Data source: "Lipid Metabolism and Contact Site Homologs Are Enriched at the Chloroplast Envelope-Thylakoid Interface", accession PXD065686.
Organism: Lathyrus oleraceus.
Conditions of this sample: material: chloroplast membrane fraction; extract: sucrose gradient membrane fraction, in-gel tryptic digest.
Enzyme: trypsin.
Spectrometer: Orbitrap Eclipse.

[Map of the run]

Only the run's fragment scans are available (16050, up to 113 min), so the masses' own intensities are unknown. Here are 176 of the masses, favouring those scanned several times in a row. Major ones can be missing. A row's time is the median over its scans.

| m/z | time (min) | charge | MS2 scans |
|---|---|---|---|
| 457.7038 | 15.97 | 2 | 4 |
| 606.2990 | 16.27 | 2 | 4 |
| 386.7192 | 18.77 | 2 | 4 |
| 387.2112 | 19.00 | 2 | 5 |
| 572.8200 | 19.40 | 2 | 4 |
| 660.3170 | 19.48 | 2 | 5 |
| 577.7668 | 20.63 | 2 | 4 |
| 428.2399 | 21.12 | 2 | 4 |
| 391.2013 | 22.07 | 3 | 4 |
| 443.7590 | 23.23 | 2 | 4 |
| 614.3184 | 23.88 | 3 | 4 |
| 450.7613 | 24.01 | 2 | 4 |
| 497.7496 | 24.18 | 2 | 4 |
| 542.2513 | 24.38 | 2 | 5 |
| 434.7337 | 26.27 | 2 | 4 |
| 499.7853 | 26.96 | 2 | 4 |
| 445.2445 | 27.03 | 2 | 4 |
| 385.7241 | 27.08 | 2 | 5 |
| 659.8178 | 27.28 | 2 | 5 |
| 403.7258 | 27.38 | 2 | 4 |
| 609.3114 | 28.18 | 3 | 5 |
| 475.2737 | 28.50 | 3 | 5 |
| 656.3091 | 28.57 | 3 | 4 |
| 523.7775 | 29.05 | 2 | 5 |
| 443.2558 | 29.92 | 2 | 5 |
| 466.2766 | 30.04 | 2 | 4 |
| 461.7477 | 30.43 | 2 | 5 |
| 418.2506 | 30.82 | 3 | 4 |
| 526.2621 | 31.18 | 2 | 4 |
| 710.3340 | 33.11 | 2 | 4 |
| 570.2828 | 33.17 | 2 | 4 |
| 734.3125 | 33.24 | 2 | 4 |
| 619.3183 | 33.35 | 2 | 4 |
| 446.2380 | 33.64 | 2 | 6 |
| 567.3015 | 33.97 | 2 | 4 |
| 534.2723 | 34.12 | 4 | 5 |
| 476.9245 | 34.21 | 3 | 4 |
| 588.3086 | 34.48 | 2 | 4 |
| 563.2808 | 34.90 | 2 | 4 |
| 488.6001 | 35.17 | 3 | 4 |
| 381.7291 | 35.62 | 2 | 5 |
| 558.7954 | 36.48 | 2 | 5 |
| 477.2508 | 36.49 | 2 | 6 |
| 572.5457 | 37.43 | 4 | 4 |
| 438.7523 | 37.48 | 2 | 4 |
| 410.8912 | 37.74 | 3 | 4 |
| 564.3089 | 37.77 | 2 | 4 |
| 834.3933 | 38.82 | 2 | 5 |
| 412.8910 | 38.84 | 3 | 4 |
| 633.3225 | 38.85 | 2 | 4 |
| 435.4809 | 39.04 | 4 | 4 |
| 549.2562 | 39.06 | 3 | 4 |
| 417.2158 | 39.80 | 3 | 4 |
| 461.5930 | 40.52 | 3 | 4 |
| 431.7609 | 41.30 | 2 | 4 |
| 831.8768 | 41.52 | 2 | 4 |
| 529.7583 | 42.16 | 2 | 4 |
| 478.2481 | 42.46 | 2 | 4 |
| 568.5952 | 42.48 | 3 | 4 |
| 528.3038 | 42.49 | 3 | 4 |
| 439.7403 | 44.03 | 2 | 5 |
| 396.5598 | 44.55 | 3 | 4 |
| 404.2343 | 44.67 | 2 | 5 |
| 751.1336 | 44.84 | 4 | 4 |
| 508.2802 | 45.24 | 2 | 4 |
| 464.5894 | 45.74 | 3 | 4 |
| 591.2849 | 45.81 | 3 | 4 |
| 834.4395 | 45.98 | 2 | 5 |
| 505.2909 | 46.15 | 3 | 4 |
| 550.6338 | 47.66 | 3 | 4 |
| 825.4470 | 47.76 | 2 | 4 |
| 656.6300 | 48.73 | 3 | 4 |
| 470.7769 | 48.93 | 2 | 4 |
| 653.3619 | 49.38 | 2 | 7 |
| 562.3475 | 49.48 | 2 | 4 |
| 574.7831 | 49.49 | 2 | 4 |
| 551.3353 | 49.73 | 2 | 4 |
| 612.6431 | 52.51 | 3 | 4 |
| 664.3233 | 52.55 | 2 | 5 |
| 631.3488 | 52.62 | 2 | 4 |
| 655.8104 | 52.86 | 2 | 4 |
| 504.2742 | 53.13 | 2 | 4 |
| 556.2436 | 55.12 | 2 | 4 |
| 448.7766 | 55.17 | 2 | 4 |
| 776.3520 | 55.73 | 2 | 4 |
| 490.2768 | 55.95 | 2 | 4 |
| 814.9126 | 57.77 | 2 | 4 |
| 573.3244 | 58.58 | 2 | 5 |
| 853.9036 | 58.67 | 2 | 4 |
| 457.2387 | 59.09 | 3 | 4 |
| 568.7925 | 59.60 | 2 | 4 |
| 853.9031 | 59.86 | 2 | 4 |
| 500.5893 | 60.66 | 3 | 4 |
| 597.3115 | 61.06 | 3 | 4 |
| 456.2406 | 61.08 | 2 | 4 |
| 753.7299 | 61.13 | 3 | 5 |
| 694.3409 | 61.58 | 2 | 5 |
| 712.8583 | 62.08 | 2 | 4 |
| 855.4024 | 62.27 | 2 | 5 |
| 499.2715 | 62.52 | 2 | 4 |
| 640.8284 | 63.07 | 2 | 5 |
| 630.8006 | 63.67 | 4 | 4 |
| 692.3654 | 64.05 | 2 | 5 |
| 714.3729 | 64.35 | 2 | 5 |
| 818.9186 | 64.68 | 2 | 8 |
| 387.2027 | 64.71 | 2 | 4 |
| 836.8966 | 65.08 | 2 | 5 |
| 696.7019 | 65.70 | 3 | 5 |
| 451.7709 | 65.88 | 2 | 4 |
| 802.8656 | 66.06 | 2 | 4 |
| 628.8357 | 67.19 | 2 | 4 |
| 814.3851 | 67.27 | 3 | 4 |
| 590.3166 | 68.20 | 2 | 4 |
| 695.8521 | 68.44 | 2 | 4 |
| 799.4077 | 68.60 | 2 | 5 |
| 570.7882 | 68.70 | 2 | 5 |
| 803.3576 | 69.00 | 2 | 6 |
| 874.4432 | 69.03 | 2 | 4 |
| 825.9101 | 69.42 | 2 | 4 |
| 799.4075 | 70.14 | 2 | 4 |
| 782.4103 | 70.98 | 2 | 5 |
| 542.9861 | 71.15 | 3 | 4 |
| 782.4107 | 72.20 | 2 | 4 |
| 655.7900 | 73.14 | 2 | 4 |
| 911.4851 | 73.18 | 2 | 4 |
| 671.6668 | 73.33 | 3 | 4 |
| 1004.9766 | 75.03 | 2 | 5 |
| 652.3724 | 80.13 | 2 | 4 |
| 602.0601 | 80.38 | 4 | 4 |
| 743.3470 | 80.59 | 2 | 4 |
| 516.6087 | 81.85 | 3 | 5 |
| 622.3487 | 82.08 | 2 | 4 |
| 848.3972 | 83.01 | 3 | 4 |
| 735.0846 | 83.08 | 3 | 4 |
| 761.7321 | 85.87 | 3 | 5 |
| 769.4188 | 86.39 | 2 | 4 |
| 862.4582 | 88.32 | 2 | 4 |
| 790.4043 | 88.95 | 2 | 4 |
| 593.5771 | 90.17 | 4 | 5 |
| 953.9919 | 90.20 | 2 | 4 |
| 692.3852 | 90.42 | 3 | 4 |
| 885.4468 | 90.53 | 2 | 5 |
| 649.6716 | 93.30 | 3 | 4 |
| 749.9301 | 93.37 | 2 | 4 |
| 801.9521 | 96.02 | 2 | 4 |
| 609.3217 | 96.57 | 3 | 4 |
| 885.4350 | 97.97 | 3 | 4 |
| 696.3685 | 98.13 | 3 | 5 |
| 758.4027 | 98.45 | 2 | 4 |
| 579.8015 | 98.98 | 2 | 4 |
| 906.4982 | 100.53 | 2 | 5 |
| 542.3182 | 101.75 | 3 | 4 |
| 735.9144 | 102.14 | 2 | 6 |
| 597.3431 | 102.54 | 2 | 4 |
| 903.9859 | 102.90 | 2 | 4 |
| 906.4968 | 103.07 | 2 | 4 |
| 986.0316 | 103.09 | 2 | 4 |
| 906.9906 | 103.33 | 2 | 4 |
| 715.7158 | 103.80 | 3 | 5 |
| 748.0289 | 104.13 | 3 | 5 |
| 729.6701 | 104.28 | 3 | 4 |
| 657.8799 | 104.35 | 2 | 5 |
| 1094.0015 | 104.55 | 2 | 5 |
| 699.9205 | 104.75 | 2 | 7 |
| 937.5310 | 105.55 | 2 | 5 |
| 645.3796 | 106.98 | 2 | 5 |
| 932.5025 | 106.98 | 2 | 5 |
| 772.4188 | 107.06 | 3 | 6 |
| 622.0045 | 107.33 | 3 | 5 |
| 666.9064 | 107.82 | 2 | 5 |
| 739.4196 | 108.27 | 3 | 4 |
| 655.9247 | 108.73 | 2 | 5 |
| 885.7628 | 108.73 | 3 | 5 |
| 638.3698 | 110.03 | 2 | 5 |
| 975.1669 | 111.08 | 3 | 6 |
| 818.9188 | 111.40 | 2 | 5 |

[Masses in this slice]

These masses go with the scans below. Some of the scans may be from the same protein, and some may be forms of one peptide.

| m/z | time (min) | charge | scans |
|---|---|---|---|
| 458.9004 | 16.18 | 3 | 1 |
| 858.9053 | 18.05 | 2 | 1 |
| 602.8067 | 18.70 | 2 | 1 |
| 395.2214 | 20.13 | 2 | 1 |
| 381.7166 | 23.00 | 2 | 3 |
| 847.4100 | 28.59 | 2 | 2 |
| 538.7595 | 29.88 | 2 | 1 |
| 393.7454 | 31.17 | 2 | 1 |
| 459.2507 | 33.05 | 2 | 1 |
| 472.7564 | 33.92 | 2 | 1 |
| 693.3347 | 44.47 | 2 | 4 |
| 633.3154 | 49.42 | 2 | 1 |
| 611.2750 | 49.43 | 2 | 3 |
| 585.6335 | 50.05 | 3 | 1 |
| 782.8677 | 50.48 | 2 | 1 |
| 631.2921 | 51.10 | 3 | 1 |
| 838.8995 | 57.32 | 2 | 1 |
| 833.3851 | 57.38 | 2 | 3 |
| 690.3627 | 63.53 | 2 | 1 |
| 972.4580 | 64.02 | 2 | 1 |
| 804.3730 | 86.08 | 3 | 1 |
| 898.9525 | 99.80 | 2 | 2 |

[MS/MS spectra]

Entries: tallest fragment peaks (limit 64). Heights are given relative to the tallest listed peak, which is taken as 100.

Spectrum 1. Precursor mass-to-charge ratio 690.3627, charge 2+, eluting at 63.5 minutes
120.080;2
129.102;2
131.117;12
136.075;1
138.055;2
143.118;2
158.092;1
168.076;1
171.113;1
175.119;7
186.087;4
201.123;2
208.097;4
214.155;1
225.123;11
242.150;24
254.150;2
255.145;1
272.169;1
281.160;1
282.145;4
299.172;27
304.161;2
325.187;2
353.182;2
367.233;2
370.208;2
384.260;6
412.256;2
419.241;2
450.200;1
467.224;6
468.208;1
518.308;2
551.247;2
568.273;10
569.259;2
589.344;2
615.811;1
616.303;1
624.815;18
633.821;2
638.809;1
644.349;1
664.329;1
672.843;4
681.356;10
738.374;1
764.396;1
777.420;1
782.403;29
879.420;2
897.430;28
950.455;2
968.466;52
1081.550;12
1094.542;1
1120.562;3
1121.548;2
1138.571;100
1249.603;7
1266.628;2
Annotated peaks: y10 (1138.57); y8 (968.47); y6 (782.40); y7 (897.43); b3 (299.17); b2 (242.15); y11-H2O^2 (624.82); y9 (1081.55); b2-NH3 (225.12); y4 (568.27); y5 (681.36); y1 (175.12); y11-NH3 (1249.60); y3 (467.22); a4 (384.26); int. QG (186.09); b3-NH3 (282.15); y10-H2O (1120.56); y2 (304.16); b4 (412.26); y11 (1266.63); y7-H2O (879.42); int. QGLA (370.21); y4-NH3 (551.25); y8-H2O (950.46); int. GL-CO (143.12); y11^2 (633.82); y10-NH3 (1121.55); a2 (214.16); b3-H2O (281.16); y1-NH3 (158.09); immonium Y (136.08); y6-H2O (764.40); y3-NH3 (450.20); y5-NH3 (664.33); int. GL (171.11)
Hits:
1. IQGLADTLTYER | 99%

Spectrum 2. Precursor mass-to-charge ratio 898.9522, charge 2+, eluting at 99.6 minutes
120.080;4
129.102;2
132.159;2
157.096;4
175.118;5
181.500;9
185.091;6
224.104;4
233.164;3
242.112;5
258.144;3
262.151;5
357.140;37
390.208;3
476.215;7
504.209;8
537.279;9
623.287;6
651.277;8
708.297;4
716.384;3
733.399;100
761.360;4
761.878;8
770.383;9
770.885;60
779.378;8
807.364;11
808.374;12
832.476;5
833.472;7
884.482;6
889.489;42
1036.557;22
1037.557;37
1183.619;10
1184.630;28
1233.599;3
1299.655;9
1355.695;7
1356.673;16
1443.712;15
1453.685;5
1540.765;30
Annotated peaks: y6 (733.40); y8 (889.49); int. PSGD (357.14); y9 (1036.56); y10 (1183.62); y4 (537.28); y14^2 (770.38); int. PSGDFF (651.28); y14-NH3^2 (761.88); int. PSGDF (504.21); y12 (1355.70); int. PS (185.09); int. PSG (242.11); y1 (175.12); y7 (832.48); y2 (262.15); int. GV (157.10); int. PSG-H2O (224.10); immonium F (120.08); y6-NH3 (716.38); y3 (390.21); b3 (258.14); int. GV-CO (129.10)
Hits:
1. SGIPSGDFFGVPVFQSR | 99%

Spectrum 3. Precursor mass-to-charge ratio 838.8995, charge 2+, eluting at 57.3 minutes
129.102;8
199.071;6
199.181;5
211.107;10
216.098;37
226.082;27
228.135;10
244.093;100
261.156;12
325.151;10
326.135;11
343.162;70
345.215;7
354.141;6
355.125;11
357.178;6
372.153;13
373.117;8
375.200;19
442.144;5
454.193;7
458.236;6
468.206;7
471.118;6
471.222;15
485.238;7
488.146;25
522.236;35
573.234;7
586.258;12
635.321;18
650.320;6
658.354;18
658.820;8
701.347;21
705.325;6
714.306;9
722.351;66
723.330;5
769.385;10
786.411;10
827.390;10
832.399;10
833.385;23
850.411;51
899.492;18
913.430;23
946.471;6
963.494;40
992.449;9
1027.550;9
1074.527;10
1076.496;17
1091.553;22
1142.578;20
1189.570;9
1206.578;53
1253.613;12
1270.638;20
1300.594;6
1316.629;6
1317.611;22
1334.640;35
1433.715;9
Annotated peaks: b2 (244.09); b3 (343.16); y6 (722.35); y10 (1206.58); y7 (850.41); y8 (963.49); a2 (216.10); y4 (522.24); y11 (1334.64); b2-H2O (226.08); y7-NH3 (833.39); y11-NH3 (1317.61); y9 (1091.55); y10-CH4SO (1142.58); y11-CH4SO (1270.64); y3 (375.20); y8-CH4SO (899.49); y5 (635.32); y6-CH4SO (658.35); b4 (471.22); int. QDQ (372.15); y2 (261.16); b3-NH3 (326.14); int. VQ (228.14); y7-H2O (832.40); b3-H2O (325.15); y7-CH4SO (786.41); b7 (827.39); y9-NH3 (1074.53); b6 (714.31); y12 (1433.72); y9-CH4SO (1027.55); y1-H2O (129.10); y11-H2O^2 (658.82); int. QDQL (485.24); b4-NH3 (454.19); int. EVQ (357.18); y6-NH3 (705.33); y11-H2O (1316.63); y8-NH3 (946.47); y4-CH4SO (458.24)
Hits:
1. NEVQDQLQSLM(+15.99)NNK | 99%

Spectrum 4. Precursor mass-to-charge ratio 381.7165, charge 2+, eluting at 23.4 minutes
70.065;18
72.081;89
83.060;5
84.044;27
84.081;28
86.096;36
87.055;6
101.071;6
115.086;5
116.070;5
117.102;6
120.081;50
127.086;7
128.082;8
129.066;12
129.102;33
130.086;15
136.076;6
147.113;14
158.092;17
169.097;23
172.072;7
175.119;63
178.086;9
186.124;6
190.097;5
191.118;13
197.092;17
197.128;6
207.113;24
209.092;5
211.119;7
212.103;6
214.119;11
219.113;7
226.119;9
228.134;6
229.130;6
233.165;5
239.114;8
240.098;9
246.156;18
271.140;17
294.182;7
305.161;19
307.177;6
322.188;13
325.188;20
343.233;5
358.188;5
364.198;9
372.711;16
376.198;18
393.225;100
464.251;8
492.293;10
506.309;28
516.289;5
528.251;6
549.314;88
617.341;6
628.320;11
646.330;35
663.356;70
Annotated peaks: y3 (393.23); immonium V (72.08); y5 (549.31); y6 (663.36); y1 (175.12); immonium F (120.08); y6-NH3 (646.33); y2-NH3 (305.16); y3-NH3 (376.20); y1-NH3 (158.09); b3 (271.14); b2-NH3 (197.09); parent-H2O^2 (372.71); y2 (322.19); int. AF-CO (191.12); b2 (214.12); y4 (492.29); int. AF (219.11); int. NG (172.07); a2 (186.12); immonium N (87.06); int. GVA (228.13)
Hits:
1. VNGVAFR | 99%

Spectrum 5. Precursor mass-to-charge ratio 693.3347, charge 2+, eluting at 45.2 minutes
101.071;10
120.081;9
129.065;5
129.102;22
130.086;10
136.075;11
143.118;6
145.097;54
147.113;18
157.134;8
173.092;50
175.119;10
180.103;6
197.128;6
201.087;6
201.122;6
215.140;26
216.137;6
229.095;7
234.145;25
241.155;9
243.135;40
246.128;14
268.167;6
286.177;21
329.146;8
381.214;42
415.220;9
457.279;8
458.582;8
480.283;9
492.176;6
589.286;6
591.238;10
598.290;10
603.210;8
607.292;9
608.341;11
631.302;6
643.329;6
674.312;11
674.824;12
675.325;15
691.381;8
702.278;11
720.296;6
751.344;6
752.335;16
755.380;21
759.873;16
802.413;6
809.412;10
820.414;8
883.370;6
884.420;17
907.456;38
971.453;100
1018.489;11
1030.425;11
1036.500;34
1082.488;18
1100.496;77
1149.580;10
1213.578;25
Annotated peaks: y8 (971.45); y9 (1100.50); a2 (145.10); b2 (173.09); y3 (381.21); int. IE (243.14); y8-CH4SO (907.46); y9-CH4SO (1036.50); int. IE-CO (215.14); y2 (234.15); y10 (1213.58); y1-H2O (129.10); b3 (286.18); y6 (755.38); y1 (147.11); y9-H2O (1082.49); y7 (884.42); y5 (608.34); y10-CH4SO (1149.58); immonium Q (101.07); y1-NH3 (130.09); y10-H2O^2 (598.29); y10^2 (607.29); y4 (480.28); immonium F (120.08); b4 (415.22); y6-CH4SO (691.38); int. SEM(+15.99)Q (492.18); b3-H2O (268.17); y2-H2O (216.14)
Hits:
1. TAIESEM(+15.99)QVFSK | 99%

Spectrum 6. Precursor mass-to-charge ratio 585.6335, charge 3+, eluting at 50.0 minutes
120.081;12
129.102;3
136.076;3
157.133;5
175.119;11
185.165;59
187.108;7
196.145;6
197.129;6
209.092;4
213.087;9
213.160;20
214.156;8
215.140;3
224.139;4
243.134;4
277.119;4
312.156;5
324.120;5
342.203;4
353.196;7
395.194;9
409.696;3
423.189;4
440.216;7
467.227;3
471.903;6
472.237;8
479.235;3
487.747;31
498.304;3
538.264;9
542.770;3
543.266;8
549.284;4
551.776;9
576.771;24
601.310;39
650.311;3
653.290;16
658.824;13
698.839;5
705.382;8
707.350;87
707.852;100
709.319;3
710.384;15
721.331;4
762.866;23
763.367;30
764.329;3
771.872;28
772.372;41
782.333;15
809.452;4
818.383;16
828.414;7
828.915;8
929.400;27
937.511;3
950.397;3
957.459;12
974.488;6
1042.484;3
Annotated peaks: y12^2+i (707.85); y12^2 (707.35); a2 (185.17); y13^2+i (772.37); y10^2 (601.31); y8^2 (487.75); y13-H2O^2+i (763.37); y13^2 (771.87); y13-H2O^2 (762.87); b2 (213.16); y11^2 (658.82); y8-NH3 (957.46); y1 (175.12); int. PD (213.09); y9^2 (551.78); y14^2+i (828.92); y5 (705.38); y9-NH3^2 (543.27); y12^3+i (472.24); int. PDVQ (440.22); y14^2 (828.41); y5^2 (353.20); y12^3 (471.90); y8 (974.49); int. PDV (312.16); y12-NH3^2 (698.84); int. IE (243.13); b3 (342.20); y9-H2O^2 (542.77); int. IE-CO (215.14); y8-NH3^2 (479.24); y11-NH3^2 (650.31)
Hits:
1. VIEPDVQPGDLC(+57.02)TRR | 99%
Likely also present: QLFEDAYER [z=2] - y3 (467.23); y4 (538.26); y5 (653.29); y6 (782.33); y7 (929.40); y8 (1042.48)

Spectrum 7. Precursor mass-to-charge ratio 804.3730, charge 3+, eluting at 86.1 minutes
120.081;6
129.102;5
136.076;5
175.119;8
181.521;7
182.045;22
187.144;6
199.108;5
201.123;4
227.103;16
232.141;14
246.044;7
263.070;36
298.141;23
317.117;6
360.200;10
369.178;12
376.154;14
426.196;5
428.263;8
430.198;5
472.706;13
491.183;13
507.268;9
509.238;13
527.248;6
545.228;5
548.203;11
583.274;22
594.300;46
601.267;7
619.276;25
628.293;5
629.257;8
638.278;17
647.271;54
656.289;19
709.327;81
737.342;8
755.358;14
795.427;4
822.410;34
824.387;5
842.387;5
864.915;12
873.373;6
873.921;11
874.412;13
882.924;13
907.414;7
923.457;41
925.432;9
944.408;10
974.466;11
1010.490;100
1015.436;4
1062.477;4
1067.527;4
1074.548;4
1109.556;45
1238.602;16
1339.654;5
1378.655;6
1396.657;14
Annotated peaks: y9 (1010.49); y6 (709.33); b6 (647.27); y5 (594.30); y10 (1109.56); y8 (923.46); b2 (263.07); y7 (822.41); a6 (619.28); int. PEA (298.14); b6-CH4SO (583.27); y11 (1238.60); int. PE (227.10); y2 (232.14); b3 (376.15); y17^2 (882.92); b4 (491.18); y17-NH3^2 (874.41); int. DGVP (369.18); y17-H2O^2 (873.92); b5 (548.20); b9 (944.41); y3 (360.20); y4 (507.27); b6-H2O (629.26); y1 (175.12); y13-H2O (1378.66); int. PEAAGT (527.25); b8 (873.37); immonium F (120.08); int. PEAAG (426.20); int. PE-CO (199.11); y12 (1339.65); b10 (1015.44)
Hits:
1. DM(+15.99)LDGVPEAAGTEVSTIDSFQGR | 99%

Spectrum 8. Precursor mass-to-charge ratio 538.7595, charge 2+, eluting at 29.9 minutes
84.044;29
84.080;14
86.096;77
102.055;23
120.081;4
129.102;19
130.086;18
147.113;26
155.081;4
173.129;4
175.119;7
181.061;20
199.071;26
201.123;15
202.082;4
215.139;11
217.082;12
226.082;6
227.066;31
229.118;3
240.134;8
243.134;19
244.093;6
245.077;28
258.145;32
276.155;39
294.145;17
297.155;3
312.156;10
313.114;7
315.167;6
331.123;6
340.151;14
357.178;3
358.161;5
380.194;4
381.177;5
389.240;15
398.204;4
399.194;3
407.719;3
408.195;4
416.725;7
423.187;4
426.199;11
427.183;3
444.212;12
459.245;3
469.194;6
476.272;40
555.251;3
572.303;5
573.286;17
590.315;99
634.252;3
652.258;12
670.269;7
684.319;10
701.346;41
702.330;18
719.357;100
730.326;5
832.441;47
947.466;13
Annotated peaks: y6 (719.36); y5 (590.32); immonium L/I (86.10); y7 (832.44); y6-H2O (701.35); y4 (476.27); y2 (276.16); y2-H2O (258.15); b2-H2O (227.07); immonium E-H2O (84.04); b2 (245.08); y1 (147.11); a1 (102.06); y1-H2O (129.10); int. LE (243.13); y1-NH3 (130.09); y6-NH3 (702.33); y5-NH3 (573.29); y3 (389.24); int. SI (201.12); b3-H2O (340.15); immonium K-NH3 (84.08); y8 (947.47); int. LENS (444.21); a2 (217.08); int. LE-CO (215.14); int. ENS-H2O (313.11); b6-H2O (670.27); y7^2 (416.73); int. ENS (331.12); int. NSI (315.17); b4-H2O (469.19); int. EN (244.09); int. EN-H2O (226.08); y5-H2O (572.30); b3 (358.16); int. SI-CO (173.13); int. NS (202.08); int. LEN (357.18); int. NSI-H2O (297.16); y7-H2O^2 (407.72); y4-NH3 (459.25); int. DL (229.12)
Hits:
1. EDLENSIEK | 99%

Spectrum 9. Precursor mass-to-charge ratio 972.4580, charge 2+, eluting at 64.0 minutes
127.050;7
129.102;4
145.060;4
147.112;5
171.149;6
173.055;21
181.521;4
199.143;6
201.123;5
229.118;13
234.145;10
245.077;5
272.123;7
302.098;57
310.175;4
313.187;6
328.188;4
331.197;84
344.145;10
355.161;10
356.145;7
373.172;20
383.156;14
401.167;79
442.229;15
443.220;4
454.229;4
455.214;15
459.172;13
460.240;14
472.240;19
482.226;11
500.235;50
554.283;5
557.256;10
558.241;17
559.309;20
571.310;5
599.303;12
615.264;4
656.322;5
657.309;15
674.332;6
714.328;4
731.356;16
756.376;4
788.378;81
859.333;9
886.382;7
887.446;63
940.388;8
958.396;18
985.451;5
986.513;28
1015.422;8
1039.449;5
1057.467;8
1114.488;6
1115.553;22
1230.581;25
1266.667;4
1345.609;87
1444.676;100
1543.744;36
Annotated peaks: y14 (1444.68); y13 (1345.61); y3 (331.20); y8 (788.38); b4 (401.17); y9 (887.45); b3 (302.10); b5 (500.24); y15 (1543.74); y10 (986.51); y12 (1230.58); y11 (1115.55); b2 (173.06); a4 (373.17); y5 (559.31); a5 (472.24); b9 (958.40); y7 (731.36); y4-H2O (442.23); y6-NH3 (657.31); y4 (460.24); b4-H2O (383.16); int. EV (229.12); int. VDDE (459.17); b6 (599.30); b5-H2O (482.23); int. DEV (344.15); y2 (234.15); b10 (1057.47); b9-H2O (940.39); int. GDV (272.12); y3-H2O (313.19); int. VV (199.14); y6 (674.33); int. VV-CO (171.15); y1 (147.11); a6 (571.31); int. EV-CO (201.12); b10-H2O (1039.45); int. DE (245.08); y6-H2O (656.32); int. EVV (328.19); y1-H2O (129.10); a2 (145.06); b7 (714.33); int. EVV-H2O (310.18)
Hits:
1. GDEVVVDDEVVGGDVEPSK | 99%

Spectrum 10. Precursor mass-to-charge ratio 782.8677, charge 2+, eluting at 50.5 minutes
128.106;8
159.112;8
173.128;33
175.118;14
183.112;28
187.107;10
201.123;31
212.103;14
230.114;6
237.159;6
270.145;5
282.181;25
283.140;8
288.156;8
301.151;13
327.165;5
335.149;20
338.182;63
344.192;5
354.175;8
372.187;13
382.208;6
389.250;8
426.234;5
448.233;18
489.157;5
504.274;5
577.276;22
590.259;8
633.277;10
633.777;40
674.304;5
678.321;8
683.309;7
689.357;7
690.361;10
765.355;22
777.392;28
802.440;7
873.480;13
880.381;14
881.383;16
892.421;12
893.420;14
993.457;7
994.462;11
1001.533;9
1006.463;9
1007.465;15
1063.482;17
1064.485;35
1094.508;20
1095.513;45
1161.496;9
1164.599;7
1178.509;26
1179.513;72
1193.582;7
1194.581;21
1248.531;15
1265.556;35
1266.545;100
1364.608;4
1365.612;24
Annotated peaks: a2 (173.13); b2 (201.12); b2-H2O (183.11); y6 (777.39); y10 (1178.51); b3-H2O (282.18); y4 (577.28); y2 (335.15); y3 (448.23); y9 (1063.48); y1 (175.12); y7 (892.42); y5 (690.36); y11^2 (633.28); y8 (1006.46); int. TVS (288.16); int. TVS-H2O (270.15); y12 (1364.61)
Hits:
1. VTVSN(+0.98)GNDSLEIC(+57.02)R | 98%

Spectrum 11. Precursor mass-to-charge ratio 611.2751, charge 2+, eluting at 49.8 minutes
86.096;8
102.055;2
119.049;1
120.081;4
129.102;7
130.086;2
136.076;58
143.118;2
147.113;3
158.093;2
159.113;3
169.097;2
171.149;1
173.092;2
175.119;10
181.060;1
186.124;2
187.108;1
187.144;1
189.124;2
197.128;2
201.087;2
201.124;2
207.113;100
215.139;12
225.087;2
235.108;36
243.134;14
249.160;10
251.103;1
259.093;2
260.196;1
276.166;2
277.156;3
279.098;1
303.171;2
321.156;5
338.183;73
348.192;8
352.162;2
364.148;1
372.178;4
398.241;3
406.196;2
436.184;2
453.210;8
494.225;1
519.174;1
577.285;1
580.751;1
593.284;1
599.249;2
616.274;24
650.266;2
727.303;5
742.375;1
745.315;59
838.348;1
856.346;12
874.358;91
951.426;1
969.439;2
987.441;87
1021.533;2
Annotated peaks: a2 (207.11); y6 (874.36); y7 (987.44); y2 (338.18); y5 (745.32); immonium Y (136.08); b2 (235.11); y4 (616.27); int. LE (243.13); y6-H2O (856.35); int. LE-CO (215.14); int. YL-CO (249.16); y1 (175.12); b3 (348.19); y3 (453.21); immonium L/I (86.10); y5-H2O (727.30); y2-NH3 (321.16); int. LEE (372.18); int. YL (277.16); int. EE (259.09); y7-H2O (969.44); immonium E (102.06); y4-NH3 (599.25); y1-NH3 (158.09); y3-NH3 (436.18); int. YLE (406.20); y7^2 (494.23); int. YD-CO (251.10); int. YD (279.10)
Hits:
1. AYLEEYDYR | 99%

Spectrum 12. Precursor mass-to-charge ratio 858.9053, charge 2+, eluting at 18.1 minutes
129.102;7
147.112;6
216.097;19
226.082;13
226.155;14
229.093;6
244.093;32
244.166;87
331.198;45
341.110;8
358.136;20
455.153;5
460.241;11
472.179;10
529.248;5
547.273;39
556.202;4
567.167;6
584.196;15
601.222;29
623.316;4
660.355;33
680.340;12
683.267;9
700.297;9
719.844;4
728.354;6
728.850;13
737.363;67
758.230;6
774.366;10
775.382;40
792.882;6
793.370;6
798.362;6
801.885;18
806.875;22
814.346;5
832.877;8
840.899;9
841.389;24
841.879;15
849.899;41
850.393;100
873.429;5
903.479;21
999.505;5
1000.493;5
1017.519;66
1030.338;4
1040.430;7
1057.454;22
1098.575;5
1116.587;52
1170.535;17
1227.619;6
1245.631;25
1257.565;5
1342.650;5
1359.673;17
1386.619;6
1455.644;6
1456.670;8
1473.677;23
Annotated peaks: parent-NH3^2 (850.39); y2 (244.17); y13^2 (737.36); y9 (1017.52); y10 (1116.59); y3 (331.20); parent-H2O^2 (849.90); y7 (775.38); y5 (547.27); y6 (660.36); b2 (244.09); b5 (601.22); y11 (1245.63); b9 (1057.45); y8 (903.48); b3 (358.14); a2 (216.10); y14^2 (801.89); y12 (1359.67); b10 (1170.54); b5-NH3 (584.20); y2-H2O (226.16); y13-NH3^2 (728.85); b2-H2O (226.08); y12^2 (680.34); y4 (460.24); b4 (472.18); b6 (700.30); b6-NH3 (683.27); b3-NH3 (341.11); y1-H2O (129.10); b9-NH3 (1040.43); y14-H2O^2 (792.88); y14-NH3^2 (793.37); int. NN (229.09); y1 (147.11); b13-H2O (1455.64); y11-H2O (1227.62); b12 (1386.62); y13-H2O^2 (728.35); y9-NH3 (1000.49); y12-NH3 (1342.65); b11 (1257.57); y9-H2O (999.51); b4-NH3 (455.15); y10-H2O (1098.58); y11^2 (623.32)
Hits:
1. NENNEVNKDISESPK | 99%

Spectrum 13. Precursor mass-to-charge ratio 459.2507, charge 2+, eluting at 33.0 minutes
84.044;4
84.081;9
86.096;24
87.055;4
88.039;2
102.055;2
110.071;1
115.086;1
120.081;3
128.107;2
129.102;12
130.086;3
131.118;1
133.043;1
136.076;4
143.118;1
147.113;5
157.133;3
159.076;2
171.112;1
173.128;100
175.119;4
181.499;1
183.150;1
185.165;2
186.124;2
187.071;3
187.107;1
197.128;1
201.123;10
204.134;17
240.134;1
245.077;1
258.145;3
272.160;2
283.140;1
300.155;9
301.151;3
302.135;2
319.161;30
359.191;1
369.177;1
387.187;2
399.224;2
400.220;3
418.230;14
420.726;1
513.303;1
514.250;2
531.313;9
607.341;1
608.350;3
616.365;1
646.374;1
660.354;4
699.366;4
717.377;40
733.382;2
Annotated peaks: a2 (173.13); y7 (717.38); y3 (319.16); immonium L/I (86.10); y2 (204.13); y4 (418.23); y1-H2O (129.10); b2 (201.12); int. LGE (300.16); y5 (531.31); immonium K-NH3 (84.08); y1 (147.11); y7-H2O (699.37); y6 (660.35); immonium E-H2O (84.04); y4-H2O (400.22); y1-NH3 (130.09); b3 (258.15); y3-H2O (301.15); int. GE (187.07); int. GE-CO (159.08); immonium E (102.06); y2-H2O (186.12); int. GEIV (399.22); b4 (387.19); y3-NH3 (302.14); b4-H2O (369.18); b3-H2O (240.13); int. LG (171.11); int. LG-CO (143.12); y2-NH3 (187.11); y7^2 (359.19)
Hits:
1. SLGEIVN(+0.98)GK | 99%

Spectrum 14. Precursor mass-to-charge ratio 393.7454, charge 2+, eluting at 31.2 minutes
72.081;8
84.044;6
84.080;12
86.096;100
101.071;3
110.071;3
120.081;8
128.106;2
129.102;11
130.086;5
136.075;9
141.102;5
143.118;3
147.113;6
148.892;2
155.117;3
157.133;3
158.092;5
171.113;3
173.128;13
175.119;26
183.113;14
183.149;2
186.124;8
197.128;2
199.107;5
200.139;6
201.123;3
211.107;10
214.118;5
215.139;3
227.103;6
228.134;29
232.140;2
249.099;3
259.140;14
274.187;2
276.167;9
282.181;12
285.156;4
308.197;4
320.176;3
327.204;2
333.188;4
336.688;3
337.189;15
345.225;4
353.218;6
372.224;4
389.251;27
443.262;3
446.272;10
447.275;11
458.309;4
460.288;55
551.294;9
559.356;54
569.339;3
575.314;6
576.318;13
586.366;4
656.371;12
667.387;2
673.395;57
Annotated peaks: immonium L/I (86.10); y6 (673.40); y4 (460.29); y5 (559.36); b2 (228.13); y3 (389.25); y1 (175.12); y2-NH3 (259.14); y6-NH3 (656.37); b2-NH3 (211.11); y2 (276.17); int. NV-CO (186.12); immonium V (72.08); a2 (200.14); y1-NH3 (158.09); int. NV (214.12); y3-NH3 (372.22); int. NVA (285.16); int. VA-CO (143.12); int. IT (215.14); int. VA (171.11); y4-NH3 (443.26); int. IT-H2O (197.13); b3 (327.20)
Hits:
1. INVAITR | 90%

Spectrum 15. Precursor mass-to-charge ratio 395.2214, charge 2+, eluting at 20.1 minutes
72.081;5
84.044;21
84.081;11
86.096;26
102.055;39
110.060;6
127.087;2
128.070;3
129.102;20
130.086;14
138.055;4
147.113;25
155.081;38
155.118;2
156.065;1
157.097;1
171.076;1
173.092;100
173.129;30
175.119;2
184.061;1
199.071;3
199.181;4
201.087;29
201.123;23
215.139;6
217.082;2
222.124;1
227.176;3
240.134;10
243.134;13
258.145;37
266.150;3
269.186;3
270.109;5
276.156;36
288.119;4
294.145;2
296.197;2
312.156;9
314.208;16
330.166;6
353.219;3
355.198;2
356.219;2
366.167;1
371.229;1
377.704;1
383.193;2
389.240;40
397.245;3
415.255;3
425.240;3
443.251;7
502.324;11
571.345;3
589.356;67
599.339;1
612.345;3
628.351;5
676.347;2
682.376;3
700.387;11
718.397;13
Annotated peaks: a2 (173.09); y5 (589.36); y3 (389.24); immonium E (102.06); y2-H2O (258.15); y2 (276.16); int. SL-CO (173.13); b2 (201.09); immonium L/I (86.10); y1 (147.11); int. SL (201.12); immonium E-H2O (84.04); y1-H2O (129.10); int. SLL (314.21); y1-NH3 (130.09); int. LE (243.13); y6 (718.40); immonium K-NH3 (84.08); y4 (502.32); y6-H2O (700.39); int. ESL-H2O (312.16); int. ESLL (443.25); int. ESL (330.17); int. LE-CO (215.14); b3-H2O (270.11); b3 (288.12); int. LL-CO (199.18); int. ES-H2O (199.07); y5-H2O (571.35); int. LL (227.18); int. SLL-H2O (296.20); int. ES (217.08); b4-H2O (383.19); int. LLE (356.22); y3-H2O (371.23)
Hits:
1. AESLLEK | 99%

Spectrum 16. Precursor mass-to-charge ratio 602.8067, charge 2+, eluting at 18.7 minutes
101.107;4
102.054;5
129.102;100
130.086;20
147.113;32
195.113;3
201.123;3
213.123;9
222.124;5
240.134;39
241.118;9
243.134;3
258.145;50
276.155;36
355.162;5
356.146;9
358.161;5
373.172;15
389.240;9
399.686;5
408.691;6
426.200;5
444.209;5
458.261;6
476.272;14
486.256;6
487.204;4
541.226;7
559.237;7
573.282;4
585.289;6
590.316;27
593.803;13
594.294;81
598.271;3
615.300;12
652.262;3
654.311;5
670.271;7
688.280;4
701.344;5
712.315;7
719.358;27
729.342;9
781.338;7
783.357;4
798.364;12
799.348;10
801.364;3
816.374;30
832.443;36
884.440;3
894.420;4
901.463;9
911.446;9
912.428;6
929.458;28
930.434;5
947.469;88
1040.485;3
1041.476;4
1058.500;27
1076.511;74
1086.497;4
Against scan 8, this peptide measures about 128.09 Da heavier. The peaks in common include that scan's y1, y2, y3, y4, y5, y6, y7 and y8. Moved by the same mass: that scan's b2 to 373.17 (b3 here), b3 to 486.26 (b4 here).
Annotated peaks: y1-H2O (129.10); y8 (947.47); parent-NH3^2 (594.29); y9 (1076.51); b2 (258.15); b2-H2O (240.13); y2 (276.16); y7 (832.44); y1 (147.11); b7 (816.37); b8 (929.46); y6 (719.36); b9 (1058.50); y5 (590.32); y1-NH3 (130.09); b3 (373.17); y4 (476.27); parent-H2O^2 (593.80); b5 (615.30); b7-H2O (798.36); b7-NH3 (799.35); b6 (729.34); b2-NH3 (241.12); b8-H2O (911.45); a8 (901.46); y3 (389.24); b3-NH3 (356.15); b6-NH3 (712.32); y4-H2O (458.26); b4 (486.26); b7^2 (408.69); b8-NH3 (912.43); int. EDL (358.16); immonium E (102.05); b3-H2O (355.16); b7-H2O^2 (399.69); y8-NH3 (930.43); y6-H2O (701.34); int. LENS (444.21); b9-NH3 (1041.48); a1 (101.11); int. EDLE (487.20); int. LE (243.13); b5-NH3 (598.27); b9-H2O (1040.49); int. SI (201.12)
Hits:
1. KEDLENSIEK | 99%

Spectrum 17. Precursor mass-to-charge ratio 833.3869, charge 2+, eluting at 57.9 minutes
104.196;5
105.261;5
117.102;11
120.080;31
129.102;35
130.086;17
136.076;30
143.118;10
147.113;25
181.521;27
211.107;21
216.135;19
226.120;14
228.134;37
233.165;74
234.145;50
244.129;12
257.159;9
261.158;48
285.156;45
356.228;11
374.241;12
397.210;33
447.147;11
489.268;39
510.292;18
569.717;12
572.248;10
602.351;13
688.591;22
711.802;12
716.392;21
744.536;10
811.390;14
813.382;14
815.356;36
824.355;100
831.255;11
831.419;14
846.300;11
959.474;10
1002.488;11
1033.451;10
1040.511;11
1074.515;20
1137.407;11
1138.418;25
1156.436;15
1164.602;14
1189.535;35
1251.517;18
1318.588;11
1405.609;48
Annotated peaks: a2 (233.17); b2 (261.16); b12 (1405.61); y4 (489.27); y10 (1189.54); y1-H2O (129.10); immonium F (120.08); y1 (147.11); y6 (716.39); y9 (1074.52); y1-NH3 (130.09); y7 (831.42); y5 (602.35); y2-NH3 (244.13); y3 (374.24); y11 (1318.59); y3-H2O (356.23); y8 (959.47)
Hits:
1. IFSEDDQDNIDLNK | 99%

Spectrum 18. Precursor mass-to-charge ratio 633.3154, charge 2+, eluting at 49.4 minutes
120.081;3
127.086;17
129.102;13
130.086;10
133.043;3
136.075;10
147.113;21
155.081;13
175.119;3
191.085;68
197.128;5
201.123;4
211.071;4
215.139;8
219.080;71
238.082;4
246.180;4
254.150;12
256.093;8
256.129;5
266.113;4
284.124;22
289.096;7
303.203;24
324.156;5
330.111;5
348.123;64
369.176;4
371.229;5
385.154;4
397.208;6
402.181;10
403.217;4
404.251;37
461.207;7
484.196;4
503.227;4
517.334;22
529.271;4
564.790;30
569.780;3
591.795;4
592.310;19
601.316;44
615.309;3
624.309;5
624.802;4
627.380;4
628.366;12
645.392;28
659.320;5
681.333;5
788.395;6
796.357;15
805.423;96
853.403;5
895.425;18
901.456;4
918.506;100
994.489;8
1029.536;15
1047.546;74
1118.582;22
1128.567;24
Annotated peaks: y8 (918.51); y7 (805.42); y9 (1047.55); b2 (219.08); a2 (191.09); b3 (348.12); parent-CH4SO^2 (601.32); y4 (404.25); y6 (645.39); y3 (303.20); y5 (517.33); y10 (1118.58); b3-CH4SO (284.12); y1 (147.11); y9-H2O (1029.54); b2-CH4SO (155.08); y1-H2O (129.10); y6-NH3 (628.37); y1-NH3 (130.09); int. LC(+57.02)Q (402.18); int. LT (215.14); b4 (461.21); int. C(+57.02)Q (289.10); b4-CH4SO (397.21); y7-NH3 (788.40); parent-H2O^2 (624.31); b3-H2O (330.11); int. LT-H2O (197.13); int. LTGV (371.23); parent-NH3^2 (624.80); y7^2 (403.22); y6-H2O (627.38); int. C(+57.02)QLT (503.23); y2 (246.18); immonium C(cam) (133.04)
Hits:
1. M(+15.99)AELC(+57.02)QLTGVK | 99%

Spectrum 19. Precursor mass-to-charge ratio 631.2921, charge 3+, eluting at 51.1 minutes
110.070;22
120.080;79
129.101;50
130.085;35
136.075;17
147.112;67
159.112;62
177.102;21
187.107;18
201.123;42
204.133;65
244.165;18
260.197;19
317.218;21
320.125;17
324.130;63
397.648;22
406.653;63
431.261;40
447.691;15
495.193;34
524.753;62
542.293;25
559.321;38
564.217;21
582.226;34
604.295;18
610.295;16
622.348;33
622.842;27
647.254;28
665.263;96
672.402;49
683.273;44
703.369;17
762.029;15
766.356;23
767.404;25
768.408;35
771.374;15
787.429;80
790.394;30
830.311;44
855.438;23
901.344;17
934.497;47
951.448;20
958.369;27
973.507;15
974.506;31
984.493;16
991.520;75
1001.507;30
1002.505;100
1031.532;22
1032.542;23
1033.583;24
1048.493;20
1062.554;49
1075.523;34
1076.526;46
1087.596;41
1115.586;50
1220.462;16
Annotated peaks: b7-H2O (665.26); y7 (787.43); immonium F (120.08); y9 (991.52); y1 (147.11); y2 (204.13); b8-H2O^2 (406.65); b3 (324.13); y3^2 (159.11); y1-H2O (129.10); y6 (672.40); y10 (1062.55); y8 (934.50); b7 (683.27); b8 (830.31); y4 (431.26); y5 (559.32); y1-NH3 (130.09); b6 (582.23); b5 (495.19); b10 (958.37); y5-NH3 (542.29); immonium H (110.07); b6-H2O (564.22); y3 (317.22); y2-NH3 (187.11); int. TM(+15.99)A (320.13); b9 (901.34); b12 (1220.46); y9-H2O (973.51)
Hits:
1. HGENGSTM(+15.99)AGFDIQNIGK | 99%

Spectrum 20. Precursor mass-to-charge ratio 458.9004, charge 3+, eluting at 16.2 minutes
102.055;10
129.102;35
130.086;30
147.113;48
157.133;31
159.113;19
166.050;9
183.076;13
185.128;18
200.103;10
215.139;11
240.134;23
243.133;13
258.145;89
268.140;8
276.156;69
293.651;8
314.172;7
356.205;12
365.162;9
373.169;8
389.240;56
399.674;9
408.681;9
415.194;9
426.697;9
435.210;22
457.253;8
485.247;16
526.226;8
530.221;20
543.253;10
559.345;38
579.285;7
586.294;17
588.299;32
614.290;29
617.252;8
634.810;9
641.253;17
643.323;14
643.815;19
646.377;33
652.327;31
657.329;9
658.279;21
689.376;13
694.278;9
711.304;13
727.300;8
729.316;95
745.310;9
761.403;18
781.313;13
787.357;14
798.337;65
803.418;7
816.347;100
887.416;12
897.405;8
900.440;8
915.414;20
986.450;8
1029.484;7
Annotated peaks: b7 (816.35); b6 (729.32); y2-H2O (258.15); y2 (276.16); b7-H2O (798.34); y3 (389.24); y1 (147.11); y5 (559.35); y1-H2O (129.10); y6 (646.38); y10^2 (588.30); int. AL-CO (157.13); y11^2 (652.33); y1-NH3 (130.09); b5 (614.29); int. REED (530.22); b8 (915.41); y11-NH3^2 (643.82); y7 (761.40); int. AL (185.13); a5 (586.29); b4 (485.25); y11-H2O^2 (643.32); b2-NH3 (183.08); int. LE (243.13); b6-H2O (711.30); a8 (887.42); b3 (356.21); int. LE-CO (215.14); b2 (200.10); int. QREE (543.25); immonium E (102.06); b7^2 (408.68); b6^2 (365.16); b7-H2O^2 (399.67); int. REE (415.19); a4 (457.25); b9 (986.45); b8-H2O (897.41); int. DSVA (373.17); int. ALE (314.17)
Hits:
1. AQREEDSVALEK | 99%

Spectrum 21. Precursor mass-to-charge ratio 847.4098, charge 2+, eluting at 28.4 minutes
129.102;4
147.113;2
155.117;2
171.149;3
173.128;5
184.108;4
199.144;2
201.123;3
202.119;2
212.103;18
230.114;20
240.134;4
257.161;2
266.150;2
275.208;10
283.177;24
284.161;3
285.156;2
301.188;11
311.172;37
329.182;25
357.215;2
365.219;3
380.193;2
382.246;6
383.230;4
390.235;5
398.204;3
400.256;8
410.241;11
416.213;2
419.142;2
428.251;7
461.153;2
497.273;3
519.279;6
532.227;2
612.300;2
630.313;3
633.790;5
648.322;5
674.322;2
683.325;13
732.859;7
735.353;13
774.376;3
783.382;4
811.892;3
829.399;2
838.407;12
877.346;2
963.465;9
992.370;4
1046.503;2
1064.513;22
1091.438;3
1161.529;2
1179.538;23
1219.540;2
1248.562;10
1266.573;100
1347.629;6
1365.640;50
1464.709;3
Annotated peaks: y11 (1266.57); y12 (1365.64); b4-H2O (311.17); b4 (329.18); y10 (1179.54); y9 (1064.51); b3 (230.11); b3-H2O (212.10); y6 (735.35); y12^2 (683.33); parent-H2O^2 (838.41); b5-H2O (410.24); a4 (301.19); y11-H2O (1248.56); y2 (275.21); y8 (963.47); a5 (400.26); y13^2 (732.86); b5 (428.25); y4 (519.28); y12-H2O (1347.63); y11^2 (633.79); int. TV-CO (173.13); y5 (648.32); y3 (390.24); y14^2 (783.38); y1-H2O (129.10); int. VV-CO (171.15); y13 (1464.71); b6-H2O (497.27); y15^2 (811.89); y14-H2O^2 (774.38); b7 (630.31); int. TV (201.12); y10-H2O (1161.53); int. SDTD (419.14); b11 (1046.50); y1 (147.11); int. GTVV (357.22); b7-H2O (612.30); a3 (202.12); y12-H2O^2 (674.32); int. SEED (461.15); int. VV (199.14)
Hits:
1. AGTVVSDTDLSEEDKK | 99%

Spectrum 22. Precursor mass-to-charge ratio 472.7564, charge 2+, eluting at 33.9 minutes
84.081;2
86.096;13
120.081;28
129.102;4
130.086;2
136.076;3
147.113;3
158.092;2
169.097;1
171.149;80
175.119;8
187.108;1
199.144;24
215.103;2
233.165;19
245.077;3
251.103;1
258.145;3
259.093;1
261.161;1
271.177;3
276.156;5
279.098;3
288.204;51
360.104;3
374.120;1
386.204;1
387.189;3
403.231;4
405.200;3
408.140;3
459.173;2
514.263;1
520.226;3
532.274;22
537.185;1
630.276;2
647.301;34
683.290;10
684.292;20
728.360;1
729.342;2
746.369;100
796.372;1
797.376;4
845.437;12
Annotated peaks: y6 (746.37); a2 (171.15); y2 (288.20); y5 (647.30); b2 (199.14); y4 (532.27); immonium L/I (86.10); y7 (845.44); y1 (175.12); y3 (403.23); int. DED (360.10); y2-NH3 (271.18); int. DE (245.08); int. VDED (459.17); int. VD (215.10); y1-NH3 (158.09); y5-NH3 (630.28); y6-NH3 (729.34); y3-NH3 (386.20); y4-H2O (514.26); int. VD-CO (187.11); y6-H2O (728.36)
Hits:
1. VVVDEDLR | 99%
Likely also present: FIYDEEK [z=2] - y1 (147.11); b2 (261.16); y2 (276.16); y3 (405.20); y4 (520.23); y5 (683.29); y6 (796.37)

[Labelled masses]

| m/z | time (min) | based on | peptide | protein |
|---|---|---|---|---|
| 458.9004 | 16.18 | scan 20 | AQREEDSVALEK | SLH domain-containing protein (A0A9D5BIE7) |
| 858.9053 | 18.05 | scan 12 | NENNEVNKDISESPK | SLH domain-containing protein (A0A9D5BIE7) |
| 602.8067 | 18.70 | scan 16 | KEDLENSIEK | Protein TIC 22-like, chloroplastic (A0A9D4VM10) |
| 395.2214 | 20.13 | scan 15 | AESLLEK | SLH domain-containing protein (A0A9D5BIE7) |
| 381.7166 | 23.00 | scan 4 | VNGVAFR | Protein TIC 22-like, chloroplastic (A0A9D4VM10) |
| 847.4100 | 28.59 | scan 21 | AGTVVSDTDLSEEDKK | AIG1-type G domain-containing protein (A0A9D4VKW4) |
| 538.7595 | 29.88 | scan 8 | EDLENSIEK | Protein TIC 22-like, chloroplastic (A0A9D4VM10) |
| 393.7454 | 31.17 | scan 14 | INVAITR | DNA-binding protein SMUBP-2 (A0A9D4W8C7) |
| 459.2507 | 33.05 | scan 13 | SLGEIVN(+0.98)GK | DNA-binding protein SMUBP-2 (A0A9D4W8C7) |
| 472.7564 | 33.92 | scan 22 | VVVDEDLR | SLH domain-containing protein (A0A9D5BIE7) |
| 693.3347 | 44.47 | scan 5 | TAIESEM(+15.99)QVFSK | SLH domain-containing protein (A0A9D5BIE7) |
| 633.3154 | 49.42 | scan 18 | M(+15.99)AELC(+57.02)QLTGVK | NADP-dependent oxidoreductase domain-containing protein (A0A9D4X0A7) |
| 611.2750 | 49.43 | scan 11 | AYLEEYDYR | AIG1-type G domain-containing protein (A0A9D4VKW4) |
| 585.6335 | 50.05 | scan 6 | VIEPDVQPGDLC(+57.02)TRR | SLH domain-containing protein (A0A9D5BIE7) |
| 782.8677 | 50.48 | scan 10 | VTVSN(+0.98)GNDSLEIC(+57.02)R | NADP-dependent oxidoreductase domain-containing protein (A0A9D4X0A7) |
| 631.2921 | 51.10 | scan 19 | HGENGSTM(+15.99)AGFDIQNIGK | AIG1-type G domain-containing protein (A0A9D4VKW4) |
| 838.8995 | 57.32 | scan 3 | NEVQDQLQSLM(+15.99)NNK | SLH domain-containing protein (A0A9D5BIE7) |
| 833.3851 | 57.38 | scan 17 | IFSEDDQDNIDLNK | SLH domain-containing protein (A0A9D5BIE7) |
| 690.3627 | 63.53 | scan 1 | IQGLADTLTYER | DNA-binding protein SMUBP-2 (A0A9D4W8C7) |
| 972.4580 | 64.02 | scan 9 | GDEVVVDDEVVGGDVEPSK | AIG1-type G domain-containing protein (A0A9D4VKW4) |
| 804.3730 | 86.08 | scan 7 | DM(+15.99)LDGVPEAAGTEVSTIDSFQGR | DNA-binding protein SMUBP-2 (A0A9D4W8C7) |
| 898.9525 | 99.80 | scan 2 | SGIPSGDFFGVPVFQSR | Protein TIC 22-like, chloroplastic (A0A9D4VM10) |

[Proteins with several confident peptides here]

- Scans 1, 7, 13 and 14: 4 peptides of DNA-binding protein SMUBP-2 (KIW84_063217, A0A9D4W8C7). These scans cover residues 413-424, 570-578, 845-867 and 894-900 of its 956 residues.
- Scans 2, 4, 8 and 16: 4 peptides of Protein TIC 22-like, chloroplastic (KIW84_071927, A0A9D4VM10). These scans cover residues 148-154, 172-188 and 206-215 of its 273 residues.
- Scans 3, 5, 6, 12, 15, 17, 20 and 22: 8 peptides of SLH domain-containing protein (KIW84_012805, A0A9D5BIE7). These scans cover residues 357-370, 413-427, 476-490, 731-742, 745-756, 759-772, 845-852 and 879-885 of its 983 residues.
- Scans 9, 11, 19 and 21: 4 peptides of AIG1-type G domain-containing protein (KIW84_071688, A0A9D4VKW4). These scans cover residues 265-283, 741-756, 1139-1147 and 1280-1297 of its 1467 residues.
- Scans 10 and 18: 2 peptides of NADP-dependent oxidoreductase domain-containing protein (KIW84_057180, A0A9D4X0A7). These scans cover residues 53-66 and 239-249 of its 390 residues.